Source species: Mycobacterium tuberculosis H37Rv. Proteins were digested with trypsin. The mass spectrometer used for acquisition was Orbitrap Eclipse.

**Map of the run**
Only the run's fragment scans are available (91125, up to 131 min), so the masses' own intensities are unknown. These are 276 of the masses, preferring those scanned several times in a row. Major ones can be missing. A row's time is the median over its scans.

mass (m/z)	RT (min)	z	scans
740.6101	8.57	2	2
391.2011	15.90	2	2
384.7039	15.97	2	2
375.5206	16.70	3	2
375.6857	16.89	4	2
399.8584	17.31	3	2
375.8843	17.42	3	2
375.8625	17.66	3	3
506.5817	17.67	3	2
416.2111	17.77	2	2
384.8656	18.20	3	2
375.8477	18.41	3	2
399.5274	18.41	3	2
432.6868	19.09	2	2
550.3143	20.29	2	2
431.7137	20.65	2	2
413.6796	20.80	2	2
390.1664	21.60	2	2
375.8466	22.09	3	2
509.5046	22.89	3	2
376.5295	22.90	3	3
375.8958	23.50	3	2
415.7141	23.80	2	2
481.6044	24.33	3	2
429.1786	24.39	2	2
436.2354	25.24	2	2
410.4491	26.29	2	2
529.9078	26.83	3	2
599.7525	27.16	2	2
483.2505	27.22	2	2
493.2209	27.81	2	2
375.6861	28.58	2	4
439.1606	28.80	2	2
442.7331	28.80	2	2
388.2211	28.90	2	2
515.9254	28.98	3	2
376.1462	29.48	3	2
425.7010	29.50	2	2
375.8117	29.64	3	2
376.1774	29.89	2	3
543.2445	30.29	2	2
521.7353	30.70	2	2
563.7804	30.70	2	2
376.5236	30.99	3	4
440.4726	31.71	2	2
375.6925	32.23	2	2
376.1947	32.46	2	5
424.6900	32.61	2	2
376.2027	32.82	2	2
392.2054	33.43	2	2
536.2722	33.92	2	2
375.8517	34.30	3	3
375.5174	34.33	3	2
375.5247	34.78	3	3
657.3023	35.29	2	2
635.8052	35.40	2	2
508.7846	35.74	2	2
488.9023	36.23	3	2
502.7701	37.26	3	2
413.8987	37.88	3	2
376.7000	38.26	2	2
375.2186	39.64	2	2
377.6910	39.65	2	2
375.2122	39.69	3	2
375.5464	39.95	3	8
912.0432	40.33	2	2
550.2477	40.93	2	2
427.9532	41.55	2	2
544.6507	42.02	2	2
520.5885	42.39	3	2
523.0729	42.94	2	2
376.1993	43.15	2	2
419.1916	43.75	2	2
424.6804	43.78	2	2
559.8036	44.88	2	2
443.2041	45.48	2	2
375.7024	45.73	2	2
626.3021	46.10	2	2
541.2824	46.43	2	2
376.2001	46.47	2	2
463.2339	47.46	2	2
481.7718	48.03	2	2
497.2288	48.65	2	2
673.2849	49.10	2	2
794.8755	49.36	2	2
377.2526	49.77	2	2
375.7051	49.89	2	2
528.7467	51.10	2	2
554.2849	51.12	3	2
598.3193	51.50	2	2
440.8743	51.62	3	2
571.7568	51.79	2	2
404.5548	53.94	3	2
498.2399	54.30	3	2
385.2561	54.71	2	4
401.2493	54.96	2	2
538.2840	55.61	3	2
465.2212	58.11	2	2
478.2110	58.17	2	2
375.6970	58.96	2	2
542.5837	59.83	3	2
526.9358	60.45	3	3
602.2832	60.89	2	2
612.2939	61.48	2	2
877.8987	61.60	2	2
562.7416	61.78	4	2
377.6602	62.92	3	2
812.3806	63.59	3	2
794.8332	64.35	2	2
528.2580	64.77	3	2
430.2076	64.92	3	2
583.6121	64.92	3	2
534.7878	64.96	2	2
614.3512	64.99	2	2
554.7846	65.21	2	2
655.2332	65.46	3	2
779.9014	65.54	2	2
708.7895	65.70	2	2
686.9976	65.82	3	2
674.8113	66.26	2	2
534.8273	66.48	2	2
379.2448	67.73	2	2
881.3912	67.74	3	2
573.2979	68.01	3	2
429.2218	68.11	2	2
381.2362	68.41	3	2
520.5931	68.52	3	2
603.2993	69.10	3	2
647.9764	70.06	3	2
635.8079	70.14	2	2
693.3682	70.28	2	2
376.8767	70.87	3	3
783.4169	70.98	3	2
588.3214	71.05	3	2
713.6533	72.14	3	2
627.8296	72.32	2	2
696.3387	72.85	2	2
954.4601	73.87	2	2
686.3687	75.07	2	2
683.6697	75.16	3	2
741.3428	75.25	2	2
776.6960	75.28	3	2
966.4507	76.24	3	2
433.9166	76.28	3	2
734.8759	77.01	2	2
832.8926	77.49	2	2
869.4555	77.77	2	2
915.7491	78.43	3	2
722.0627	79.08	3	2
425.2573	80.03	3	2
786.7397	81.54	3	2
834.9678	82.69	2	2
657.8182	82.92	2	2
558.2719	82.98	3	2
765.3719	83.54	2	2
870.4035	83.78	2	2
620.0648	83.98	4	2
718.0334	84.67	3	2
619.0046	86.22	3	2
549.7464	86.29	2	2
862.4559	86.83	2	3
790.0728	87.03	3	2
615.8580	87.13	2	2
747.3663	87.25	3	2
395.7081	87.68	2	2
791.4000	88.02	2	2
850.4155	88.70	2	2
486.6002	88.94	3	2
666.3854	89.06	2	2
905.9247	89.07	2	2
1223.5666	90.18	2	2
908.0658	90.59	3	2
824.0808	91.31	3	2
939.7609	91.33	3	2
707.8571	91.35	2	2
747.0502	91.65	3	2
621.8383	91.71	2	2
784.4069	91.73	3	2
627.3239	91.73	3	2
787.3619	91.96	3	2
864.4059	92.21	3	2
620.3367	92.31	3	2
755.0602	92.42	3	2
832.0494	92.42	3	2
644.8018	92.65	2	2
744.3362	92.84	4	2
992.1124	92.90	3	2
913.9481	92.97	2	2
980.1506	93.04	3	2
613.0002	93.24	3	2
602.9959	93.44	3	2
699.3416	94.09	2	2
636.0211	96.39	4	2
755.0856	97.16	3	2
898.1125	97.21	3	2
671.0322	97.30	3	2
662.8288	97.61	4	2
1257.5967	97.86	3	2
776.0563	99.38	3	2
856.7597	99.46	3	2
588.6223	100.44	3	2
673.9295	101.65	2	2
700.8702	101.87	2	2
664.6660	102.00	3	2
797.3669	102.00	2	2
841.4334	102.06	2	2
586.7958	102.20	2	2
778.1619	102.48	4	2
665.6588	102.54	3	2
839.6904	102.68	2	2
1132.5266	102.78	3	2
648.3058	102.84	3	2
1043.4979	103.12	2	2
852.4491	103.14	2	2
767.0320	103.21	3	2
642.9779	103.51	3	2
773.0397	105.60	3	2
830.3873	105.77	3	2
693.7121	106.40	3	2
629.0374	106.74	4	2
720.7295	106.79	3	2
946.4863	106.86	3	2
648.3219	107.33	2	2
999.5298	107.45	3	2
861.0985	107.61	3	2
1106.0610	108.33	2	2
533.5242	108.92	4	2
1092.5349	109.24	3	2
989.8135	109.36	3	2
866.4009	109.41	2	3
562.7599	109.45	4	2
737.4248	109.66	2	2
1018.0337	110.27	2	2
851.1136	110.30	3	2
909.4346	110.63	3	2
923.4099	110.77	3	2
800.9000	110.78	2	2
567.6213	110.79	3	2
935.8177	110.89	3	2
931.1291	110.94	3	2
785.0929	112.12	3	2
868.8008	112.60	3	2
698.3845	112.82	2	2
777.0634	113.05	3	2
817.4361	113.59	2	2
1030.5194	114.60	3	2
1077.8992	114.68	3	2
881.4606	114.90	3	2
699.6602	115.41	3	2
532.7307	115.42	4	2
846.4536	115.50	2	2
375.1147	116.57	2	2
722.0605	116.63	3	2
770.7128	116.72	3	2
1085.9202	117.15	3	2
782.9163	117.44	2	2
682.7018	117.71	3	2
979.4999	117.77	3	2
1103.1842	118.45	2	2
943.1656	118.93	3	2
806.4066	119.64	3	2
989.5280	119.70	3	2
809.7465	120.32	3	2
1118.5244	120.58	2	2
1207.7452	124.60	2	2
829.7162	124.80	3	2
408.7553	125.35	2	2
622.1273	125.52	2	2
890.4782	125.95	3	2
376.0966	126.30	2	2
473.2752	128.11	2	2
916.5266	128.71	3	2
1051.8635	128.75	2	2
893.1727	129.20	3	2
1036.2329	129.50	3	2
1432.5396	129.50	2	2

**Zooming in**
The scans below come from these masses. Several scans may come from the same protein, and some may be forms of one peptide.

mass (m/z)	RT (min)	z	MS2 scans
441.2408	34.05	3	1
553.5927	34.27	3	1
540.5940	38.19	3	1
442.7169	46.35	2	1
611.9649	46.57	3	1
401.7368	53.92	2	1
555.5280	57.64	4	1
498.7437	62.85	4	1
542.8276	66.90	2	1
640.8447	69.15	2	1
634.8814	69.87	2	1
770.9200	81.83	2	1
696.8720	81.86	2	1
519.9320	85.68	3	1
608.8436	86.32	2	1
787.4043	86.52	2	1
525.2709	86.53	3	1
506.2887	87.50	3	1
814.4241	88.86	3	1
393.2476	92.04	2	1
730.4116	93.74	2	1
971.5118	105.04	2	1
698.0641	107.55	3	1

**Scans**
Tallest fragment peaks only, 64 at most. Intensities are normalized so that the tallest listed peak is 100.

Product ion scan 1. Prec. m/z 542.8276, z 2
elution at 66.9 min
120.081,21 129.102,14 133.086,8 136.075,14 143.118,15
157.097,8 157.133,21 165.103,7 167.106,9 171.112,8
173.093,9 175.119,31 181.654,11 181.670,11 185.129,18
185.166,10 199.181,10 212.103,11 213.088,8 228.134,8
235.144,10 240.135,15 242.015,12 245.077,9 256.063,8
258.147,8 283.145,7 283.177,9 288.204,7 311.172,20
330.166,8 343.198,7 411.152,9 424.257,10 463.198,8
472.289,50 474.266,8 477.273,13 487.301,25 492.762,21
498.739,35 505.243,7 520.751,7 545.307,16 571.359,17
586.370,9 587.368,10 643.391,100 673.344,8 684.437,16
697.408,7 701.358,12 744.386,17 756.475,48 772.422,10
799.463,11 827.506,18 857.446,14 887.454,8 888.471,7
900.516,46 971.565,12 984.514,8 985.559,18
Ions assigned: y1 (175.119); y4 (487.301); y5 (586.370); y6 (643.391); y7 (756.475); y8 (827.506); b2 (157.097); b3 (258.147); b3-H2O (240.135); b4-H2O (311.172); b5-H2O (424.257); a2 (129.102); int GVA (228.134); int GTAL (343.198)
Suggested sequence: VGTALGVALQR
Est. probability: 0.99
Competing matches: none close
Source protein: Conserved hypothetical alanine and leucine rich protein (Rv3603c, O06279)
Apparently also in the isolation window: IATDLVPVTR, 2+, precursor 542.82. Ions: b2 (185.129); y4 (472.289); y5 (571.359); y6 (684.437); y8 (900.516)

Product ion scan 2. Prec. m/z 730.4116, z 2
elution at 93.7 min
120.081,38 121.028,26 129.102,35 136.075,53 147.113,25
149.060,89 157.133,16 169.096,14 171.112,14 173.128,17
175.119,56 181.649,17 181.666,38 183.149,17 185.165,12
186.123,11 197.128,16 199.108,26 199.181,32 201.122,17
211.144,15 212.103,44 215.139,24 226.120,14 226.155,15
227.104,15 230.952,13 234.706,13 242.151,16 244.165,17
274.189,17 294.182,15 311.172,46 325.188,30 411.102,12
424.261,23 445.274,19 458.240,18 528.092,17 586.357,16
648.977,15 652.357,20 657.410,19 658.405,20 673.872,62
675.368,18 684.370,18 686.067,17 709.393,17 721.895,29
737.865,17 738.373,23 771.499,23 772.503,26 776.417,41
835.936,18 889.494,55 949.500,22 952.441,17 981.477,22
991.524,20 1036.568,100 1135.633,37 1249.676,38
Ions assigned: y1 (147.113); y4 (445.274); y6 (675.368); y7 (776.417); y8 (889.494); y9 (1036.568); y10 (1135.633); y11 (1249.676); y12²⁺ (673.872); b2 (211.144); b3 (325.188); b4 (424.261); y1-H2O (129.102); a2 (183.149); parent-NH3²⁺ (721.895); int PNV (311.172); int PNVF (458.240); imm(F) (120.081)
Suggested sequence: IPNVFLTTEGLQK
Est. probability: 0.99
Competing matches: none close
Source protein: Uncharacterized ABC transporter permease Rv0072 (Rv0072, P9WG17)

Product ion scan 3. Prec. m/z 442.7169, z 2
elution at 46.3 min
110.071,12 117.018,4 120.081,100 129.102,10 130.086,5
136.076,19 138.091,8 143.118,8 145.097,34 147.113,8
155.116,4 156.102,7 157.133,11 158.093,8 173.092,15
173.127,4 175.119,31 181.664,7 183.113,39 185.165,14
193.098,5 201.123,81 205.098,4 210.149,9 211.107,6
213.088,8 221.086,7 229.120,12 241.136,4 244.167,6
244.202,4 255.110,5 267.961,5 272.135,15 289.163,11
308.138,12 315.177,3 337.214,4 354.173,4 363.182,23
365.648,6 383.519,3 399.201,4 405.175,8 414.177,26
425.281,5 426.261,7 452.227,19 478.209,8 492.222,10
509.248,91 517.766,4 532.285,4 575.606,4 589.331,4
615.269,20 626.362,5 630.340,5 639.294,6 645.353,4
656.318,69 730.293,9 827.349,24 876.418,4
Ions assigned: y1 (175.119); y2 (289.163); y3 (452.227); y4 (509.248); y5 (656.318); b2 (229.120); y1-NH3 (158.093); y2-NH3 (272.135); y4-NH3 (492.222); y5-NH3 (639.294); b2-H2O (211.107); a2 (201.123); int FG (205.098); imm(F) (120.081); imm(Y) (136.076)
Suggested sequence: EVFGYNR
Est. probability: 0.99
Competing matches: none close
Source protein: Prephenate dehydrogenase (tyrA, O69721)
Apparently also in the isolation window: TAVLDPDHDGMR, 3+, precursor 442.87. Ions: b2 (173.092); y3 (363.182); y4 (478.209); y5 (615.269); y6 (730.293); y7 (827.349)

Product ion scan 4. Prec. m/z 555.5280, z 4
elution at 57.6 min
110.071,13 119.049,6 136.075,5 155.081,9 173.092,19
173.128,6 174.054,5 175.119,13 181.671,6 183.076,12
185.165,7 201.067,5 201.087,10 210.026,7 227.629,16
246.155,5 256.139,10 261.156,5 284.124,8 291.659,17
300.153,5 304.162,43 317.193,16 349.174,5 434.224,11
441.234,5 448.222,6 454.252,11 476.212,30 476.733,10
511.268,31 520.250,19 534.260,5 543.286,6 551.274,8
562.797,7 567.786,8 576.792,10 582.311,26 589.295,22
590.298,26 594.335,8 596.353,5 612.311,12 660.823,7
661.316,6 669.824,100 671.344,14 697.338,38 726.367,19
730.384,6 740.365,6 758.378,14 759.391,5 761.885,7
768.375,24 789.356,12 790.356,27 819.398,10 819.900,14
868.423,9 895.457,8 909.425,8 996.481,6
Ions assigned: y1 (175.119); y2 (246.155); y3 (317.193); y4 (454.252); y4²⁺ (227.629); y5 (511.268); y5²⁺ (256.139); y6 (582.311); y6²⁺ (291.659); y7 (697.338); y7²⁺ (349.174); y8 (768.375); y9²⁺ (441.234); y10 (996.481); y11²⁺ (534.260); y18²⁺ (895.457); b5 (543.286); b6 (671.344); b7 (758.378); b8²⁺ (448.222); b9²⁺ (476.733); b10²⁺ (520.250); b11²⁺ (576.792); b12²⁺ (612.311); b13²⁺ (669.824); b14²⁺ (726.367); b15²⁺ (761.885); b16²⁺ (819.398); b18³⁺ (589.295); b7-H2O (740.365); b11-H2O²⁺ (567.786); b13-H2O²⁺ (660.823); b13-NH3²⁺ (661.316); a7 (730.384); parent-NH3⁴⁺ (551.274); int IAD (300.153); imm(H) (110.071); b16²⁺ isotope (819.900)
Suggested sequence: ARDSLQSHGSIADLADAGHAAR
Est. probability: 0.99
Competing matches: none close
Source protein: Prephenate dehydrogenase (tyrA, O69721)

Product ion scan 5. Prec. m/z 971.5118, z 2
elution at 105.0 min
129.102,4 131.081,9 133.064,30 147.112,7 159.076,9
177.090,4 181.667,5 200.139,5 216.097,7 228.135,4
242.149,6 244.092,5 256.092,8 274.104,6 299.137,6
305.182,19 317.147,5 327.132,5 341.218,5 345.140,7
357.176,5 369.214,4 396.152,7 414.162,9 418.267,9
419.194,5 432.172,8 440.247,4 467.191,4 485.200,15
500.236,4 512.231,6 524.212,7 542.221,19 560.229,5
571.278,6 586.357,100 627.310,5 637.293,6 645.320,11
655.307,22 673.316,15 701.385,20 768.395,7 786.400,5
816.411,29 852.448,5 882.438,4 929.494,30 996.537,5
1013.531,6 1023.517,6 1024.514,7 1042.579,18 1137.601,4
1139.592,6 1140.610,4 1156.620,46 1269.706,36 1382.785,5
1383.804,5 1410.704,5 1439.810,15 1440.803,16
Ions assigned: y1 (147.112); y3 (305.182); y4 (418.267); y6 (586.357); y7 (701.385); y8 (816.411); y9 (929.494); y10 (1042.579); y11 (1156.620); y12 (1269.706); y13 (1382.785); y14 (1439.810); b2 (159.076); b3 (216.097); b4 (317.147); b5 (432.172); b7 (560.229); b8 (673.316); b9 (786.400); b11 (1013.531); y1-H2O (129.102); y2-H2O (200.139); y11-NH3 (1139.592); b4-H2O (299.137); b5-H2O (414.162); b6-H2O (485.200); b7-H2O (542.221); b8-H2O (655.307); b9-H2O (768.395); b10-H2O (882.438); a2 (131.081); a8 (645.320); int IN (228.135); int AGL (242.149); int DAG (244.092); int GTD-H2O (256.092); int GTD (274.104); int LIN (341.218); int AGTD (345.140); int DAGL (357.176); int PALS (369.214); y14 isotope (1440.803)
Suggested sequence: SAGTDAGLINLLDDPALSAK
Est. probability: 0.99
Competing matches: none close
Source protein: Tryptophan--tRNA ligase (trpS, P9WFT3)

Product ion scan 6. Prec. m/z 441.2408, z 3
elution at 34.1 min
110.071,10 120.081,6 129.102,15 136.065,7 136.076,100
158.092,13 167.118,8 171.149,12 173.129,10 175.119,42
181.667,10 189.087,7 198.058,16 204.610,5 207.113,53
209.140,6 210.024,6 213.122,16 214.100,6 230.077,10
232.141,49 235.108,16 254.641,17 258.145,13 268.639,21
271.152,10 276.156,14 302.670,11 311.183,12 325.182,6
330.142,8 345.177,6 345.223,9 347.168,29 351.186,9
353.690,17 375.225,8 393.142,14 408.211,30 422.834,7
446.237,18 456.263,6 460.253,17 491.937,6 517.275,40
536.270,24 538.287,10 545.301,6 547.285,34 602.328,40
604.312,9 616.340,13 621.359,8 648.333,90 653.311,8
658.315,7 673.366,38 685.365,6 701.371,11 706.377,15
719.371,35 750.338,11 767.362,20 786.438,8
Ions assigned: y1 (175.119); y3 (347.168); y4 (446.237); y5 (517.275); y6 (616.340); y7 (673.366); b2 (271.152); b3 (408.211); b3²⁺ (204.610); b4 (536.270); b4²⁺ (268.639); b5²⁺ (325.182); b6 (706.377); b6²⁺ (353.690); y1-NH3 (158.092); y3-NH3 (330.142); b6-NH3²⁺ (345.177); imm(H) (110.071)
Suggested sequence: NRHQLGVAVGDR
Est. probability: 0.99
Competing matches: none close
Source protein: Putative malate oxidoreductase [NAD] (mez, P9WK25)
Apparently also in the isolation window: YATSIDGR, 2+, precursor 441.72. Ions: y2 (232.141); b2 (235.108); y4 (460.253); y5 (547.285); y6 (648.333); y7 (719.371)

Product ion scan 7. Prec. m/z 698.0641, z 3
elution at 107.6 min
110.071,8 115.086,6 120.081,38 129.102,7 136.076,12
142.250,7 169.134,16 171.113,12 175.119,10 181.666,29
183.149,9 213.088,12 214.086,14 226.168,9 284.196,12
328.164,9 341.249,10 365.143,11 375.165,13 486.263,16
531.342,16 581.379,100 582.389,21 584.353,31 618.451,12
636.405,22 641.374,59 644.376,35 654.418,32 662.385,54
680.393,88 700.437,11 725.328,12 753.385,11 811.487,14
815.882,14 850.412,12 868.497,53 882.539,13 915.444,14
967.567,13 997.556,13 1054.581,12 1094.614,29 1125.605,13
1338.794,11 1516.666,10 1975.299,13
Ions assigned: y1 (175.119); y5 (584.353); y6 (641.374); y8 (811.487); y9 (868.497); y10 (967.567); b2 (171.113); b3 (284.196); b10 (1054.581); b11 (1125.605)
Suggested sequence: IGLLLDETAQAVGGLGPALQR
Est. probability: 0.90
Competing matches: none close
Source protein: Mce-family protein Mce1F (mce1F, L0T2W6)

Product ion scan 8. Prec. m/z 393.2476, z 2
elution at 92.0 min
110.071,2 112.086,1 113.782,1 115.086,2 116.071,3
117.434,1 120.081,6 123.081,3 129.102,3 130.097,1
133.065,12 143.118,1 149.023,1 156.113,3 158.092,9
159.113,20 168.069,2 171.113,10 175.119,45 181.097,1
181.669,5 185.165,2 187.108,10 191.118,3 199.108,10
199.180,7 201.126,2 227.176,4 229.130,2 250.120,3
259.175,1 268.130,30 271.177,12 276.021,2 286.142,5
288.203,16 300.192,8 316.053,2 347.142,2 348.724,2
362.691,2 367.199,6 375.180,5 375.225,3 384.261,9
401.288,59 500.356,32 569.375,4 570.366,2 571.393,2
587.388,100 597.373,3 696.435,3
Ions assigned: y1 (175.119); y2 (288.203); y3 (401.288); y4 (500.356); y5 (587.388); b2 (199.108); b3 (286.142); y1-NH3 (158.092); y2-NH3 (271.177); y3-NH3 (384.261); y5-H2O (569.375); y5-NH3 (570.366); b2-H2O (181.097); b3-H2O (268.130); b4-H2O (367.199); a2 (171.113); int VS-CO (159.113); int VS (187.108); int II-CO (199.180); int II (227.176); int SVI (300.192); imm(R-NH3) (112.086)
Suggested sequence: [+42.0106]-GVSVIIR
Est. probability: 0.99
Competing matches: none close
Source protein: Possible transcriptional regulatory protein (Rv2621c, I6Y187)

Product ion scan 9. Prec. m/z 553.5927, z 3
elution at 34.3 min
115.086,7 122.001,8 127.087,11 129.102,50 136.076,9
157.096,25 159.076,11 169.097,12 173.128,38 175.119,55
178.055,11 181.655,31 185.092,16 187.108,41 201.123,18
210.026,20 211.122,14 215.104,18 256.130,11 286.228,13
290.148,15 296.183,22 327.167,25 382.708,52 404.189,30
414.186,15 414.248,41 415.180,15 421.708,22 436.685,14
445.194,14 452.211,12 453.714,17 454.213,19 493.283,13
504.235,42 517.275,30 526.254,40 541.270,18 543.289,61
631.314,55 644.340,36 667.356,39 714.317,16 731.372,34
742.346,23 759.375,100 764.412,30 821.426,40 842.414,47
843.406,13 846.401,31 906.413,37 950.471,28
Ions assigned: y2 (187.108); y4 (414.248); y5 (543.289); y6 (644.340); y7 (731.372); y8 (846.401); b2 (215.104); b6 (541.270); y2-H2O (169.097); y15-NH3²⁺ (714.317); b5-H2O (452.211); int PSA (256.130); int PSAA (327.167)
Suggested sequence: VDPSAASGQDSTEARPA
Est. probability: 0.99
Competing matches: none close
Source protein: Sec-independent protein translocase protein TatA (tatA, P9WGA1)

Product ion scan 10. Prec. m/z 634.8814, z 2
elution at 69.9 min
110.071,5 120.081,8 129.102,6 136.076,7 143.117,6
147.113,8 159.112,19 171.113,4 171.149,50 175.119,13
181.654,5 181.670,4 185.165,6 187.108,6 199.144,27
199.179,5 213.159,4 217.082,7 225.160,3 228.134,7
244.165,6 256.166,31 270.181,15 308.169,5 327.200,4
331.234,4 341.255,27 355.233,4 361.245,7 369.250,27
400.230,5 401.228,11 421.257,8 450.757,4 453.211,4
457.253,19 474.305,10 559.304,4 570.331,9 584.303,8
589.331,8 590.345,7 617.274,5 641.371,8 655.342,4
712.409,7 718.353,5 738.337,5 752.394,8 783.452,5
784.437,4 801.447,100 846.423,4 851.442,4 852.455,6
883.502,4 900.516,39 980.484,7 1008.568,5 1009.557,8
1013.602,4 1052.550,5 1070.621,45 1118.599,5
Ions assigned: y1 (147.113); y3 (331.234); y8 (801.447); y8²⁺ (401.228); y9 (900.516); y9²⁺ (450.757); y10 (1013.602); y11 (1070.621); b2 (199.144); b3 (256.166); b4 (369.250); y1-H2O (129.102); a2 (171.149); a4 (341.255); int GI-CO (143.117); int GI (171.113); int IV-CO (185.165); int IV (213.159); int VGI (270.181); int PNSTAL (584.303)
Suggested sequence: VVGIVPNSTALAK
Est. probability: 0.99
Competing matches: none close
Source protein: Uncharacterized ABC transporter permease Rv0072 (Rv0072, P9WG17)

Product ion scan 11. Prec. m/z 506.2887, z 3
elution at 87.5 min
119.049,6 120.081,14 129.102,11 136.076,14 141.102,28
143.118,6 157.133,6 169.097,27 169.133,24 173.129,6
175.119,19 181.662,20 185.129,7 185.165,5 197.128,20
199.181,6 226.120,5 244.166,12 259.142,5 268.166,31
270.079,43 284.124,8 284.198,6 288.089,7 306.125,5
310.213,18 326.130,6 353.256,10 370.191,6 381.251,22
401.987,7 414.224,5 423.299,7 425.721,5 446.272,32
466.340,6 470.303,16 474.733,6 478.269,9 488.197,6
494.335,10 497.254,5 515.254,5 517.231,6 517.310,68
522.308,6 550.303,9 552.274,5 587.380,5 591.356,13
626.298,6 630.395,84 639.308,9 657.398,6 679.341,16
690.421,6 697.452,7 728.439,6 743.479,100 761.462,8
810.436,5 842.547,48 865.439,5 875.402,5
Ions assigned: y4 (478.269); y5 (591.356); y6 (690.421); y7 (761.462); b4 (515.254); b7²⁺ (414.224); y1-H2O (129.102); y10-H2O²⁺ (550.303); b4-H2O (497.254); b6-NH3²⁺ (370.191)
Suggested sequence: KRDDLQAVIAM[+15.9949]LK
Est. probability: 0.90
Competing matches: none close
Source protein: Nucleotide-binding protein Rv0566c (Rv0566c, P9WFK9)
Apparently also in the isolation window: APVLLAGLTR, 2+, precursor 505.82. Ions: b2 (169.097); y1 (175.119); b3 (268.166); b4 (381.251); y4 (446.272); b5 (494.335); y5 (517.310); y6 (630.395); y7 (743.479); y8 (842.547)

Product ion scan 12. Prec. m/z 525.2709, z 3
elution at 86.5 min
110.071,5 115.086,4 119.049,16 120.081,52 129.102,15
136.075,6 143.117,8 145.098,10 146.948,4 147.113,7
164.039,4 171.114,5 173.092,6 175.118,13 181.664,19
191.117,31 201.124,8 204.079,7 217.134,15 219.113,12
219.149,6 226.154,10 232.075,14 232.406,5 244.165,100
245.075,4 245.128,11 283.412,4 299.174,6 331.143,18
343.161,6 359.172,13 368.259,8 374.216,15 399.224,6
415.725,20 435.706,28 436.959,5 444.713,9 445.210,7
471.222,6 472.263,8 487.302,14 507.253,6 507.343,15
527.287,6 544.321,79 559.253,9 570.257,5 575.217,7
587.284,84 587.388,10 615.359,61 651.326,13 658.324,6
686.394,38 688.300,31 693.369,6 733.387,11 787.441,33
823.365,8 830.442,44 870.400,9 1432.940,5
Ions assigned: y1 (175.118); y3 (374.216); y4 (487.302); y5 (544.321); y6 (615.359); y7 (686.394); y8 (787.441); b2 (232.075); b3 (331.143); b5 (559.253); b6 (688.300); y5-NH3 (527.287); b8-H2O (870.400); a2 (204.079); int GLQ (299.174); int AVLD (399.224)
Suggested sequence: C[+57.0215]AVLDEVTAAGLQAR
Est. probability: 0.99
Competing matches: none close
Source protein: Prephenate dehydrogenase (tyrA, O69721)

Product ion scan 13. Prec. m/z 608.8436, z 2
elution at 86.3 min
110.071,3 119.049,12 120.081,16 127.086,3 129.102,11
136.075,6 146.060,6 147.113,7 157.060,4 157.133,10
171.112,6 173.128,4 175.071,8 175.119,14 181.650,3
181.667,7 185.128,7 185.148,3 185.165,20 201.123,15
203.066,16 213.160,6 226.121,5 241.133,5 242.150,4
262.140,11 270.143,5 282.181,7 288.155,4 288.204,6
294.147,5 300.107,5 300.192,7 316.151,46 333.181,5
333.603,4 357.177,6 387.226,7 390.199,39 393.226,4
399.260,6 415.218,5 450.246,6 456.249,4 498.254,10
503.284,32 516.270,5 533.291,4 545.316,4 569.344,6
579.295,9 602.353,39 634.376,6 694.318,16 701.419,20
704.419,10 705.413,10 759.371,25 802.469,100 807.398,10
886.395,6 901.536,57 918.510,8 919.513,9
Ions assigned: y1 (147.113); y2 (262.140); y3 (333.181); y4 (390.199); y5 (503.284); y6 (602.353); y7 (701.419); y8 (802.469); y9 (901.536); b2 (203.066); b3 (316.151); b4 (415.218); b5 (516.270); y1-H2O (129.102); y8-NH3²⁺ (393.226); b5-H2O (498.254); a2 (175.071); a3 (288.155); a4 (387.226); int IG (171.112); int VT-CO (173.128); int IV-CO (185.165); int VT (201.123); int IV (213.160); int IGA (242.150); int VTV-H2O (282.181); int VTV (300.192); int IGAD (357.177); int VTVV (399.260)
Suggested sequence: SDIVTVVIGADK
Est. probability: 0.99
Competing matches: none close
Source protein: Prephenate dehydrogenase (tyrA, O69721)

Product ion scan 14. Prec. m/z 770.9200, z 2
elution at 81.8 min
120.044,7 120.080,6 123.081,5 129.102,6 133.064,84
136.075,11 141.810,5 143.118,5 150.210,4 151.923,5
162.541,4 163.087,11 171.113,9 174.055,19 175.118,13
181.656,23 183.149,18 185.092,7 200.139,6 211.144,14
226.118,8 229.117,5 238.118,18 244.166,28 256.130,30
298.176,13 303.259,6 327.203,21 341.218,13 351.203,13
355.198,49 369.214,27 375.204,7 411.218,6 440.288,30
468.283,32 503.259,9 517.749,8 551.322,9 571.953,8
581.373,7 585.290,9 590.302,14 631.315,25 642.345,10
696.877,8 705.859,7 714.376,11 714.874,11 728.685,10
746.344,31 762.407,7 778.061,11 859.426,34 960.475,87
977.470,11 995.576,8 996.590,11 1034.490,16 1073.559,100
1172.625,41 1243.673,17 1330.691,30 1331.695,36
Ions assigned: y1 (175.118); y3 (375.204); y4 (503.259); y5 (631.315); y6 (746.344); y7 (859.426); y8 (960.475); y9 (1073.559); y10 (1172.625); y11 (1243.673); y12 (1330.691); y13²⁺ (714.376); b2 (211.144); b3 (298.176); b4 (369.214); b5 (468.283); b6 (581.373); y13-NH3²⁺ (705.859); b4-H2O (351.203); a2 (183.149); a4 (341.218); a5 (440.288); parent-NH3²⁺ (762.407); int AV-CO (143.118); int AV (171.113); int PS (185.092); int LD (229.117); int PSA-H2O (238.118); int PSA (256.130); int PSAV (355.198); y13²⁺ isotope (714.874); y12 isotope (1331.695)
Suggested sequence: LPSAVLTLDQQAER
Est. probability: 0.99
Competing matches: none close
Source protein: Putative malate oxidoreductase [NAD] (mez, P9WK25)

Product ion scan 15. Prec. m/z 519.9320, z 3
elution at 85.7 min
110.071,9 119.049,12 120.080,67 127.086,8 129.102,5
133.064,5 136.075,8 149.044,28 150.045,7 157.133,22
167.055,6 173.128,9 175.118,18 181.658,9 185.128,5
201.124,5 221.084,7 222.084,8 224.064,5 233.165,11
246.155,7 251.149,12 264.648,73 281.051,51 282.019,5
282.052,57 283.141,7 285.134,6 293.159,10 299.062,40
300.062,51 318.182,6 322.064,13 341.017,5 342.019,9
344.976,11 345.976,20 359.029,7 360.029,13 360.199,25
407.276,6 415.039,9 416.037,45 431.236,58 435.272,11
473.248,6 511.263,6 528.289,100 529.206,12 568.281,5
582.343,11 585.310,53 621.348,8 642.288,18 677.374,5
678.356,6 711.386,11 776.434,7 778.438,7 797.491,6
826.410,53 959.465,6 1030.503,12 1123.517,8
Ions assigned: y1 (175.118); y2 (246.155); y3 (360.199); y4 (431.236); y5 (528.289); y5²⁺ (264.648); y6 (585.310); y6²⁺ (293.159); y10 (1123.517); b2 (185.128); b4 (435.272); b5 (582.343); b6 (711.386); b7 (826.410); b9 (1030.503); y5-NH3 (511.263); y6-NH3 (568.281); a2 (157.133); a4 (407.276); int LH (251.149); int PAN (283.141); int HF (285.134); int HFED (529.206); imm(H) (110.071); imm(F) (120.080)
Suggested sequence: AILHFEDFGPANAR
Est. probability: 0.99
Competing matches: none close
Source protein: Putative malate oxidoreductase [NAD] (mez, P9WK25)

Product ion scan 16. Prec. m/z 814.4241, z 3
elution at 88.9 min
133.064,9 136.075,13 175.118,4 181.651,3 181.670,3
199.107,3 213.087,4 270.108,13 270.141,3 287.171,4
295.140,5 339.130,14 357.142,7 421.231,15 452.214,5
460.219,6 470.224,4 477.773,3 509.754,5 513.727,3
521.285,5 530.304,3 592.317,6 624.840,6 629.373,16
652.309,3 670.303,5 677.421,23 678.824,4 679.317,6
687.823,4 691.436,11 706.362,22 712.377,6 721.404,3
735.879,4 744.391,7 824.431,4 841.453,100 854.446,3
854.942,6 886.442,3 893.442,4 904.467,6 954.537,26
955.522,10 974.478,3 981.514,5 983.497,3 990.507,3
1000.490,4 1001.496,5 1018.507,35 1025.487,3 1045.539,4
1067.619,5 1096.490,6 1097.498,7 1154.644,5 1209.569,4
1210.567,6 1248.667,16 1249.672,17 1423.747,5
Ions assigned: y1 (175.118); y4 (530.304); y5 (629.373); y6 (744.391); y7 (841.453); y7²⁺ (421.231); y8 (954.537); y8²⁺ (477.773); y9 (1067.619); y10 (1154.644); y13 (1423.747); y13²⁺ (712.377); b5 (521.285); b6 (592.317); b7 (706.362); b9 (904.467); b10 (1018.507); b10²⁺ (509.754); b14²⁺ (687.823); y7-NH3 (824.431); b9-H2O (886.442); b10-H2O (1000.490); b14-H2O²⁺ (678.824); b14-NH3²⁺ (679.317); a10 (990.507); int PT (199.107); int PD (213.087); int PGD (270.108); int PGDS (357.142); int PGDSL (470.224)
Suggested sequence: AIAHQANPTNPGDSLLPDVQNLR
Est. probability: 0.99
Competing matches: none close
Source protein: Putative malate oxidoreductase [NAD] (mez, P9WK25)

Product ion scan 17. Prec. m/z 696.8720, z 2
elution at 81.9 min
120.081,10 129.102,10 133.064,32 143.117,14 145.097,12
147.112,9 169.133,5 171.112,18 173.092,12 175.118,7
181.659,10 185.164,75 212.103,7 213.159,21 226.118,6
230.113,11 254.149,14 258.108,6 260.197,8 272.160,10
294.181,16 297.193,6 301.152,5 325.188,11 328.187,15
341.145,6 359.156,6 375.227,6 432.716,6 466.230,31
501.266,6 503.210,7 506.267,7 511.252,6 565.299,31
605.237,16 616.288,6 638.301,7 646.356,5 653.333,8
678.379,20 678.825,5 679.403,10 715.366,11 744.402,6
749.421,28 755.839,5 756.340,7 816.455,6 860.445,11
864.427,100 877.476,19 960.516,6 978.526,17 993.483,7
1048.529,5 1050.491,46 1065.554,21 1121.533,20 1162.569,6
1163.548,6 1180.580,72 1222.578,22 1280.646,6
Ions assigned: y1 (147.112); y2 (294.181); y4 (466.230); y5 (565.299); y6 (678.379); y7 (749.421); y8 (877.476); y9 (978.526); y10 (1065.554); y11 (1180.580); b2 (213.159); b3 (328.187); b7 (715.366); y1-H2O (129.102); y8-NH3 (860.445); y9-H2O (960.516); y10-NH3 (1048.529); y11-H2O (1162.569); y11-NH3 (1163.548); a2 (185.164); int TQ-H2O (212.103); int TQ (230.113); int TQA (301.152); imm(F) (120.081)
Suggested sequence: LVDSTQAIVGDFK
Est. probability: 0.99
Competing matches: none close
Source protein: Mce-family protein Mce1F (mce1F, L0T2W6)
Apparently also in the isolation window: VATAGEPNFMDLK, 2+, precursor 696.84. Ions: b2 (171.112); y2 (260.197); b3 (272.160); y4 (506.267); y5 (653.333); y7 (864.427); y9 (1050.491); y10 (1121.533); y11 (1222.578)

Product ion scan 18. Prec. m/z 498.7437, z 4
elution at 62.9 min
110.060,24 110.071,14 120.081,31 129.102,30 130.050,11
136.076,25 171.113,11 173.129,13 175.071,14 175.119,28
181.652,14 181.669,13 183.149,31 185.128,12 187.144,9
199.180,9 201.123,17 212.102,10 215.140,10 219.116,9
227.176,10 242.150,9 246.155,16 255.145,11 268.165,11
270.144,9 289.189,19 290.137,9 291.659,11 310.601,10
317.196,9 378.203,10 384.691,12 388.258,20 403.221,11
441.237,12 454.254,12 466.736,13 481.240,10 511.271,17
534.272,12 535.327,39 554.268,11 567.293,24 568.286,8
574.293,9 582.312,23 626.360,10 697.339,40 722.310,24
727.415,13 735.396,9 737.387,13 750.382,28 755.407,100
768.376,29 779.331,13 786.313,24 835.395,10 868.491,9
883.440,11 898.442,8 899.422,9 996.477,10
Compared with scan 4, this peptide measures about 227.14 Da lighter. The peaks in common include that scan's y4, y5, y6, y6²⁺, y7, y8, y9²⁺ and y11²⁺.
Ions assigned: y1 (175.119); y2 (246.155); y3 (317.196); y4 (454.254); y5 (511.271); y6 (582.312); y6²⁺ (291.659); y7 (697.339); y8 (768.376); y8²⁺ (384.691); y9²⁺ (441.237); y11²⁺ (534.272); b10 (996.477); y4-NH3²⁺ (219.116); a2 (175.071); imm(H) (110.071)
Suggested sequence: DSLQSHGSIADLADAGHAAR
Est. probability: 0.99
Competing matches: none close
Source protein: Prephenate dehydrogenase (tyrA, O69721)

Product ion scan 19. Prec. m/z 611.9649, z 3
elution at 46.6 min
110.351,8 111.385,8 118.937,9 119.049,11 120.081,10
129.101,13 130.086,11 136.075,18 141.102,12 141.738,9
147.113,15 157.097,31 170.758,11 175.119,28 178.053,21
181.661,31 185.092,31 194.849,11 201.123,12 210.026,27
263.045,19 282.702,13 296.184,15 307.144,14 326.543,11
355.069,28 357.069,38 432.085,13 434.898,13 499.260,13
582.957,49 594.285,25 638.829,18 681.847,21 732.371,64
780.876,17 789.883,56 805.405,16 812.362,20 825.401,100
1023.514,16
Ions assigned: y1 (147.113); y2 (307.144); y7 (812.362); y12²⁺ (681.847); y13²⁺ (732.371); y14²⁺ (789.883); y15²⁺ (825.401); y16³⁺ (582.957); b2 (185.092); y1-H2O (129.101); y1-NH3 (130.086); y14-H2O²⁺ (780.876); a2 (157.097); imm(Y) (136.075)
Suggested sequence: SPADTSPRPLPSGTYC[+57.0215]K
Est. probability: 0.90
Competing matches: none close
Source protein: Mce-family protein Mce1F (mce1F, L0T2W6)

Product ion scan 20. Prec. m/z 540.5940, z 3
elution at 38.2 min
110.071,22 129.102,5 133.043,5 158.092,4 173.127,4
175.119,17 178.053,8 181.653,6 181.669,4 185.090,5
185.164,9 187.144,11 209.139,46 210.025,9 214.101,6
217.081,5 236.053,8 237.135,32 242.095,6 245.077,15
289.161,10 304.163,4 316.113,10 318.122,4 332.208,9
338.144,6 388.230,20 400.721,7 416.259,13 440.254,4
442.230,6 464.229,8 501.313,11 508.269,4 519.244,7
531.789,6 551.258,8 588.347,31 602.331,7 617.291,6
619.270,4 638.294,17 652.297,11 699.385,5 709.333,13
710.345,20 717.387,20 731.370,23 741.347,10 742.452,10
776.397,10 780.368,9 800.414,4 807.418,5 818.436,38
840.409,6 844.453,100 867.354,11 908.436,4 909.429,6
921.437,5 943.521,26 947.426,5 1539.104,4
Ions assigned: y1 (175.119); y4 (464.229); y5 (551.258); y6 (638.294); y7 (709.333); y8 (780.368); b2 (185.090); b7 (741.347); b8 (840.409); y1-NH3 (158.092)
Suggested sequence: SPSKPDEVAASSTMGR
Est. probability: 0.90
Competing matches: none close
Source protein: Uncharacterized ABC transporter permease Rv0072 (Rv0072, P9WG17)

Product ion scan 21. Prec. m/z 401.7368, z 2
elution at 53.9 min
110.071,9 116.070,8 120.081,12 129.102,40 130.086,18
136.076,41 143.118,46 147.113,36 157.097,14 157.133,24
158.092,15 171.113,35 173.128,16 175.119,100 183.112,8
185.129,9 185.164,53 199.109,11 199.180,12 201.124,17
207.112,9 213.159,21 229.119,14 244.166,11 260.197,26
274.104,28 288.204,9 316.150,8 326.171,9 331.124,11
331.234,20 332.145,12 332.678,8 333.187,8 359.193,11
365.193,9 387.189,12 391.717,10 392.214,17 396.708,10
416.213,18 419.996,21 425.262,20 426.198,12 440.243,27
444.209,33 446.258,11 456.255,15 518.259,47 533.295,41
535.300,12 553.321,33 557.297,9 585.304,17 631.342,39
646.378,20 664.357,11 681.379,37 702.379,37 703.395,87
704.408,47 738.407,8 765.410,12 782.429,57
Ions assigned: y1 (147.113); y2 (260.197); y3 (331.234); y4 (446.258); y5 (533.295); y6 (646.378); y7 (703.395); b2 (157.097); y1-NH3 (130.086); a2 (129.102); int SDA (274.104); int LSD (316.150); int LSDA (387.189)
Suggested sequence: VGLSDAIK
Est. probability: 0.99
Competing matches: none close
Source protein: Putative malate oxidoreductase [NAD] (mez, P9WK25)
Apparently also in the isolation window: VLIPTQQHIR, 3+, precursor 402.24. Ions: y1 (175.119); b2 (213.159); y2 (288.204); y3 (425.262); y4 (553.321); y5 (681.379); y6 (782.429)

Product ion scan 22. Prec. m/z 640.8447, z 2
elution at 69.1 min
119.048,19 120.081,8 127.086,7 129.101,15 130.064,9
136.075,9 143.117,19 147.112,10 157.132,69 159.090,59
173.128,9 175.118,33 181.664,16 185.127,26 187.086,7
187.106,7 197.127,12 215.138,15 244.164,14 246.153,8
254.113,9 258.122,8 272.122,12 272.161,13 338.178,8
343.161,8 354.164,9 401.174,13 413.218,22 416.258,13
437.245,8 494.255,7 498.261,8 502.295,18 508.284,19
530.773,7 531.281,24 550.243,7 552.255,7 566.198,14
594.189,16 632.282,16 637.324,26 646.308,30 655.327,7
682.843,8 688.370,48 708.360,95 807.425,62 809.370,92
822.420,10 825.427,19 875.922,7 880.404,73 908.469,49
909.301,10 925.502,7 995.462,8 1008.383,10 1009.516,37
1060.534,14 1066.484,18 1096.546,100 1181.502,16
Ions assigned: y1 (175.118); y2 (338.178); y3 (437.245); y4 (508.284); y5 (637.324); y6 (708.360); y7 (807.425); y8 (908.469); y9 (1009.516); y10 (1096.546); b2 (185.127); b3 (272.161); b10-H2O (925.502); a2 (157.132); a3 (244.164); int AEA (272.122); imm(Y) (136.075)
Suggested sequence: AISTTVAEAVYR
Est. probability: 0.99
Competing matches: none close
Source protein: Putative malate oxidoreductase [NAD] (mez, P9WK25)
Apparently also in the isolation window: VDWAYDDAVAR, 2+, precursor 640.80. Ions: y2 (246.153); y4 (416.258); y5 (531.281); y6 (646.308); y7 (809.370); y8 (880.404); y9 (1066.484); y10 (1181.502)

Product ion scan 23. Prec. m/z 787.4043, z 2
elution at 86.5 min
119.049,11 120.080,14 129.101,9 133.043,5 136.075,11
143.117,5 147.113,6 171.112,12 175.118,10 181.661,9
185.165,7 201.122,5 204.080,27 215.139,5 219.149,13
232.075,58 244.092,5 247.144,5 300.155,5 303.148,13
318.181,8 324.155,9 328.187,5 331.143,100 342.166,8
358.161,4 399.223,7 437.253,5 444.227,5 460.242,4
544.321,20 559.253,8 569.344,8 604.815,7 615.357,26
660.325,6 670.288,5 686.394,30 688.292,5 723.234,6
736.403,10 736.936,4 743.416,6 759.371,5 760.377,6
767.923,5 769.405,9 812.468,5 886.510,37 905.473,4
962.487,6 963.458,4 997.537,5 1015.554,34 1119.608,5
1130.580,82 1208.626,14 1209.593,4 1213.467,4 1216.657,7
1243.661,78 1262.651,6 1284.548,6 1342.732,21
The same neutral mass as scan 12, at another charge and at about the same time. The peaks in common include that scan's b2, b3, b5, b6, y1, y5, y6 and y7.
Ions assigned: y1 (175.118); y5 (544.321); y6 (615.357); y7 (686.394); y9 (886.510); y10 (1015.554); y11 (1130.580); y12 (1243.661); y13 (1342.732); b2 (232.075); b3 (331.143); b4 (444.227); b5 (559.253); b6 (688.292); y10-H2O (997.537); b6-H2O (670.288); a1 (133.043); a2 (204.080); a3 (303.148); int AV-CO (143.117); int AV (171.112); int VT (201.122); int VLD (328.187); int LDE (358.161); int AVLD (399.223)
Suggested sequence: C[+57.0215]AVLDEVTAAGLQAR
Est. probability: 0.99
Competing matches: none close
Source protein: Prephenate dehydrogenase (tyrA, O69721)

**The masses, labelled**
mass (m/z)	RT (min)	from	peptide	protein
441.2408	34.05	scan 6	NRHQLGVAVGDR	mez
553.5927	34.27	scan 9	VDPSAASGQDSTEARPA	tatA
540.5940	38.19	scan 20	SPSKPDEVAASSTMGR	Rv0072
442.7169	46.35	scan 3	EVFGYNR	tyrA
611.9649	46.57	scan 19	SPADTSPRPLPSGTYC[+57.0215]K	mce1F
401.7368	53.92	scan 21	VGLSDAIK	mez
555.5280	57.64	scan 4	ARDSLQSHGSIADLADAGHAAR	tyrA
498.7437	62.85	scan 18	DSLQSHGSIADLADAGHAAR	tyrA
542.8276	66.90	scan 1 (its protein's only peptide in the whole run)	VGTALGVALQR	Conserved hypothetical alanine and leucine rich protein (O06279) (rests on one peptide)
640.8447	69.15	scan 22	AISTTVAEAVYR	mez
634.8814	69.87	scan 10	VVGIVPNSTALAK	Rv0072
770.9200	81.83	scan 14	LPSAVLTLDQQAER	mez
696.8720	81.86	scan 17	LVDSTQAIVGDFK	mce1F
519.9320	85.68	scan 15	AILHFEDFGPANAR	mez
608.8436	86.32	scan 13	SDIVTVVIGADK	tyrA
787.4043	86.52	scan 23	C[+57.0215]AVLDEVTAAGLQAR	tyrA
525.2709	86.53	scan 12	C[+57.0215]AVLDEVTAAGLQAR	tyrA
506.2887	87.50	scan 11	KRDDLQAVIAM[+15.9949]LK	Rv0566c
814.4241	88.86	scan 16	AIAHQANPTNPGDSLLPDVQNLR	mez
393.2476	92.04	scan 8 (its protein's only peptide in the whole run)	[+42.0106]-GVSVIIR	Possible transcriptional regulatory protein (I6Y187) (rests on one peptide)
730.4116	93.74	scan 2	IPNVFLTTEGLQK	Rv0072
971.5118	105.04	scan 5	SAGTDAGLINLLDDPALSAK	trpS
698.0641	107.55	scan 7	IGLLLDETAQAVGGLGPALQR	mce1F

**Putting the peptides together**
- Scans 2, 10 and 20: 3 peptides of Uncharacterized ABC transporter permease Rv0072 (Rv0072, P9WG17). These scans cover residues 128-143 and 158-183 of its 349 residues.
- Scans 3, 4, 12, 13, 18 and 23: 5 peptides of Prephenate dehydrogenase (tyrA, O69721). These scans cover residues 32-38, 104-118, 256-277 and 286-297 of its 323 residues.
- Scans 6, 14, 15, 16, 21 and 22: 6 peptides of Putative malate oxidoreductase [NAD] (mez, P9WK25). These scans cover residues 38-51, 235-248, 352-371 and 485-519 of its 548 residues.
- Scans 7, 17 and 19: 3 peptides of Mce-family protein Mce1F (mce1F, L0T2W6). These scans cover residues 155-188 and 333-349 of its 515 residues.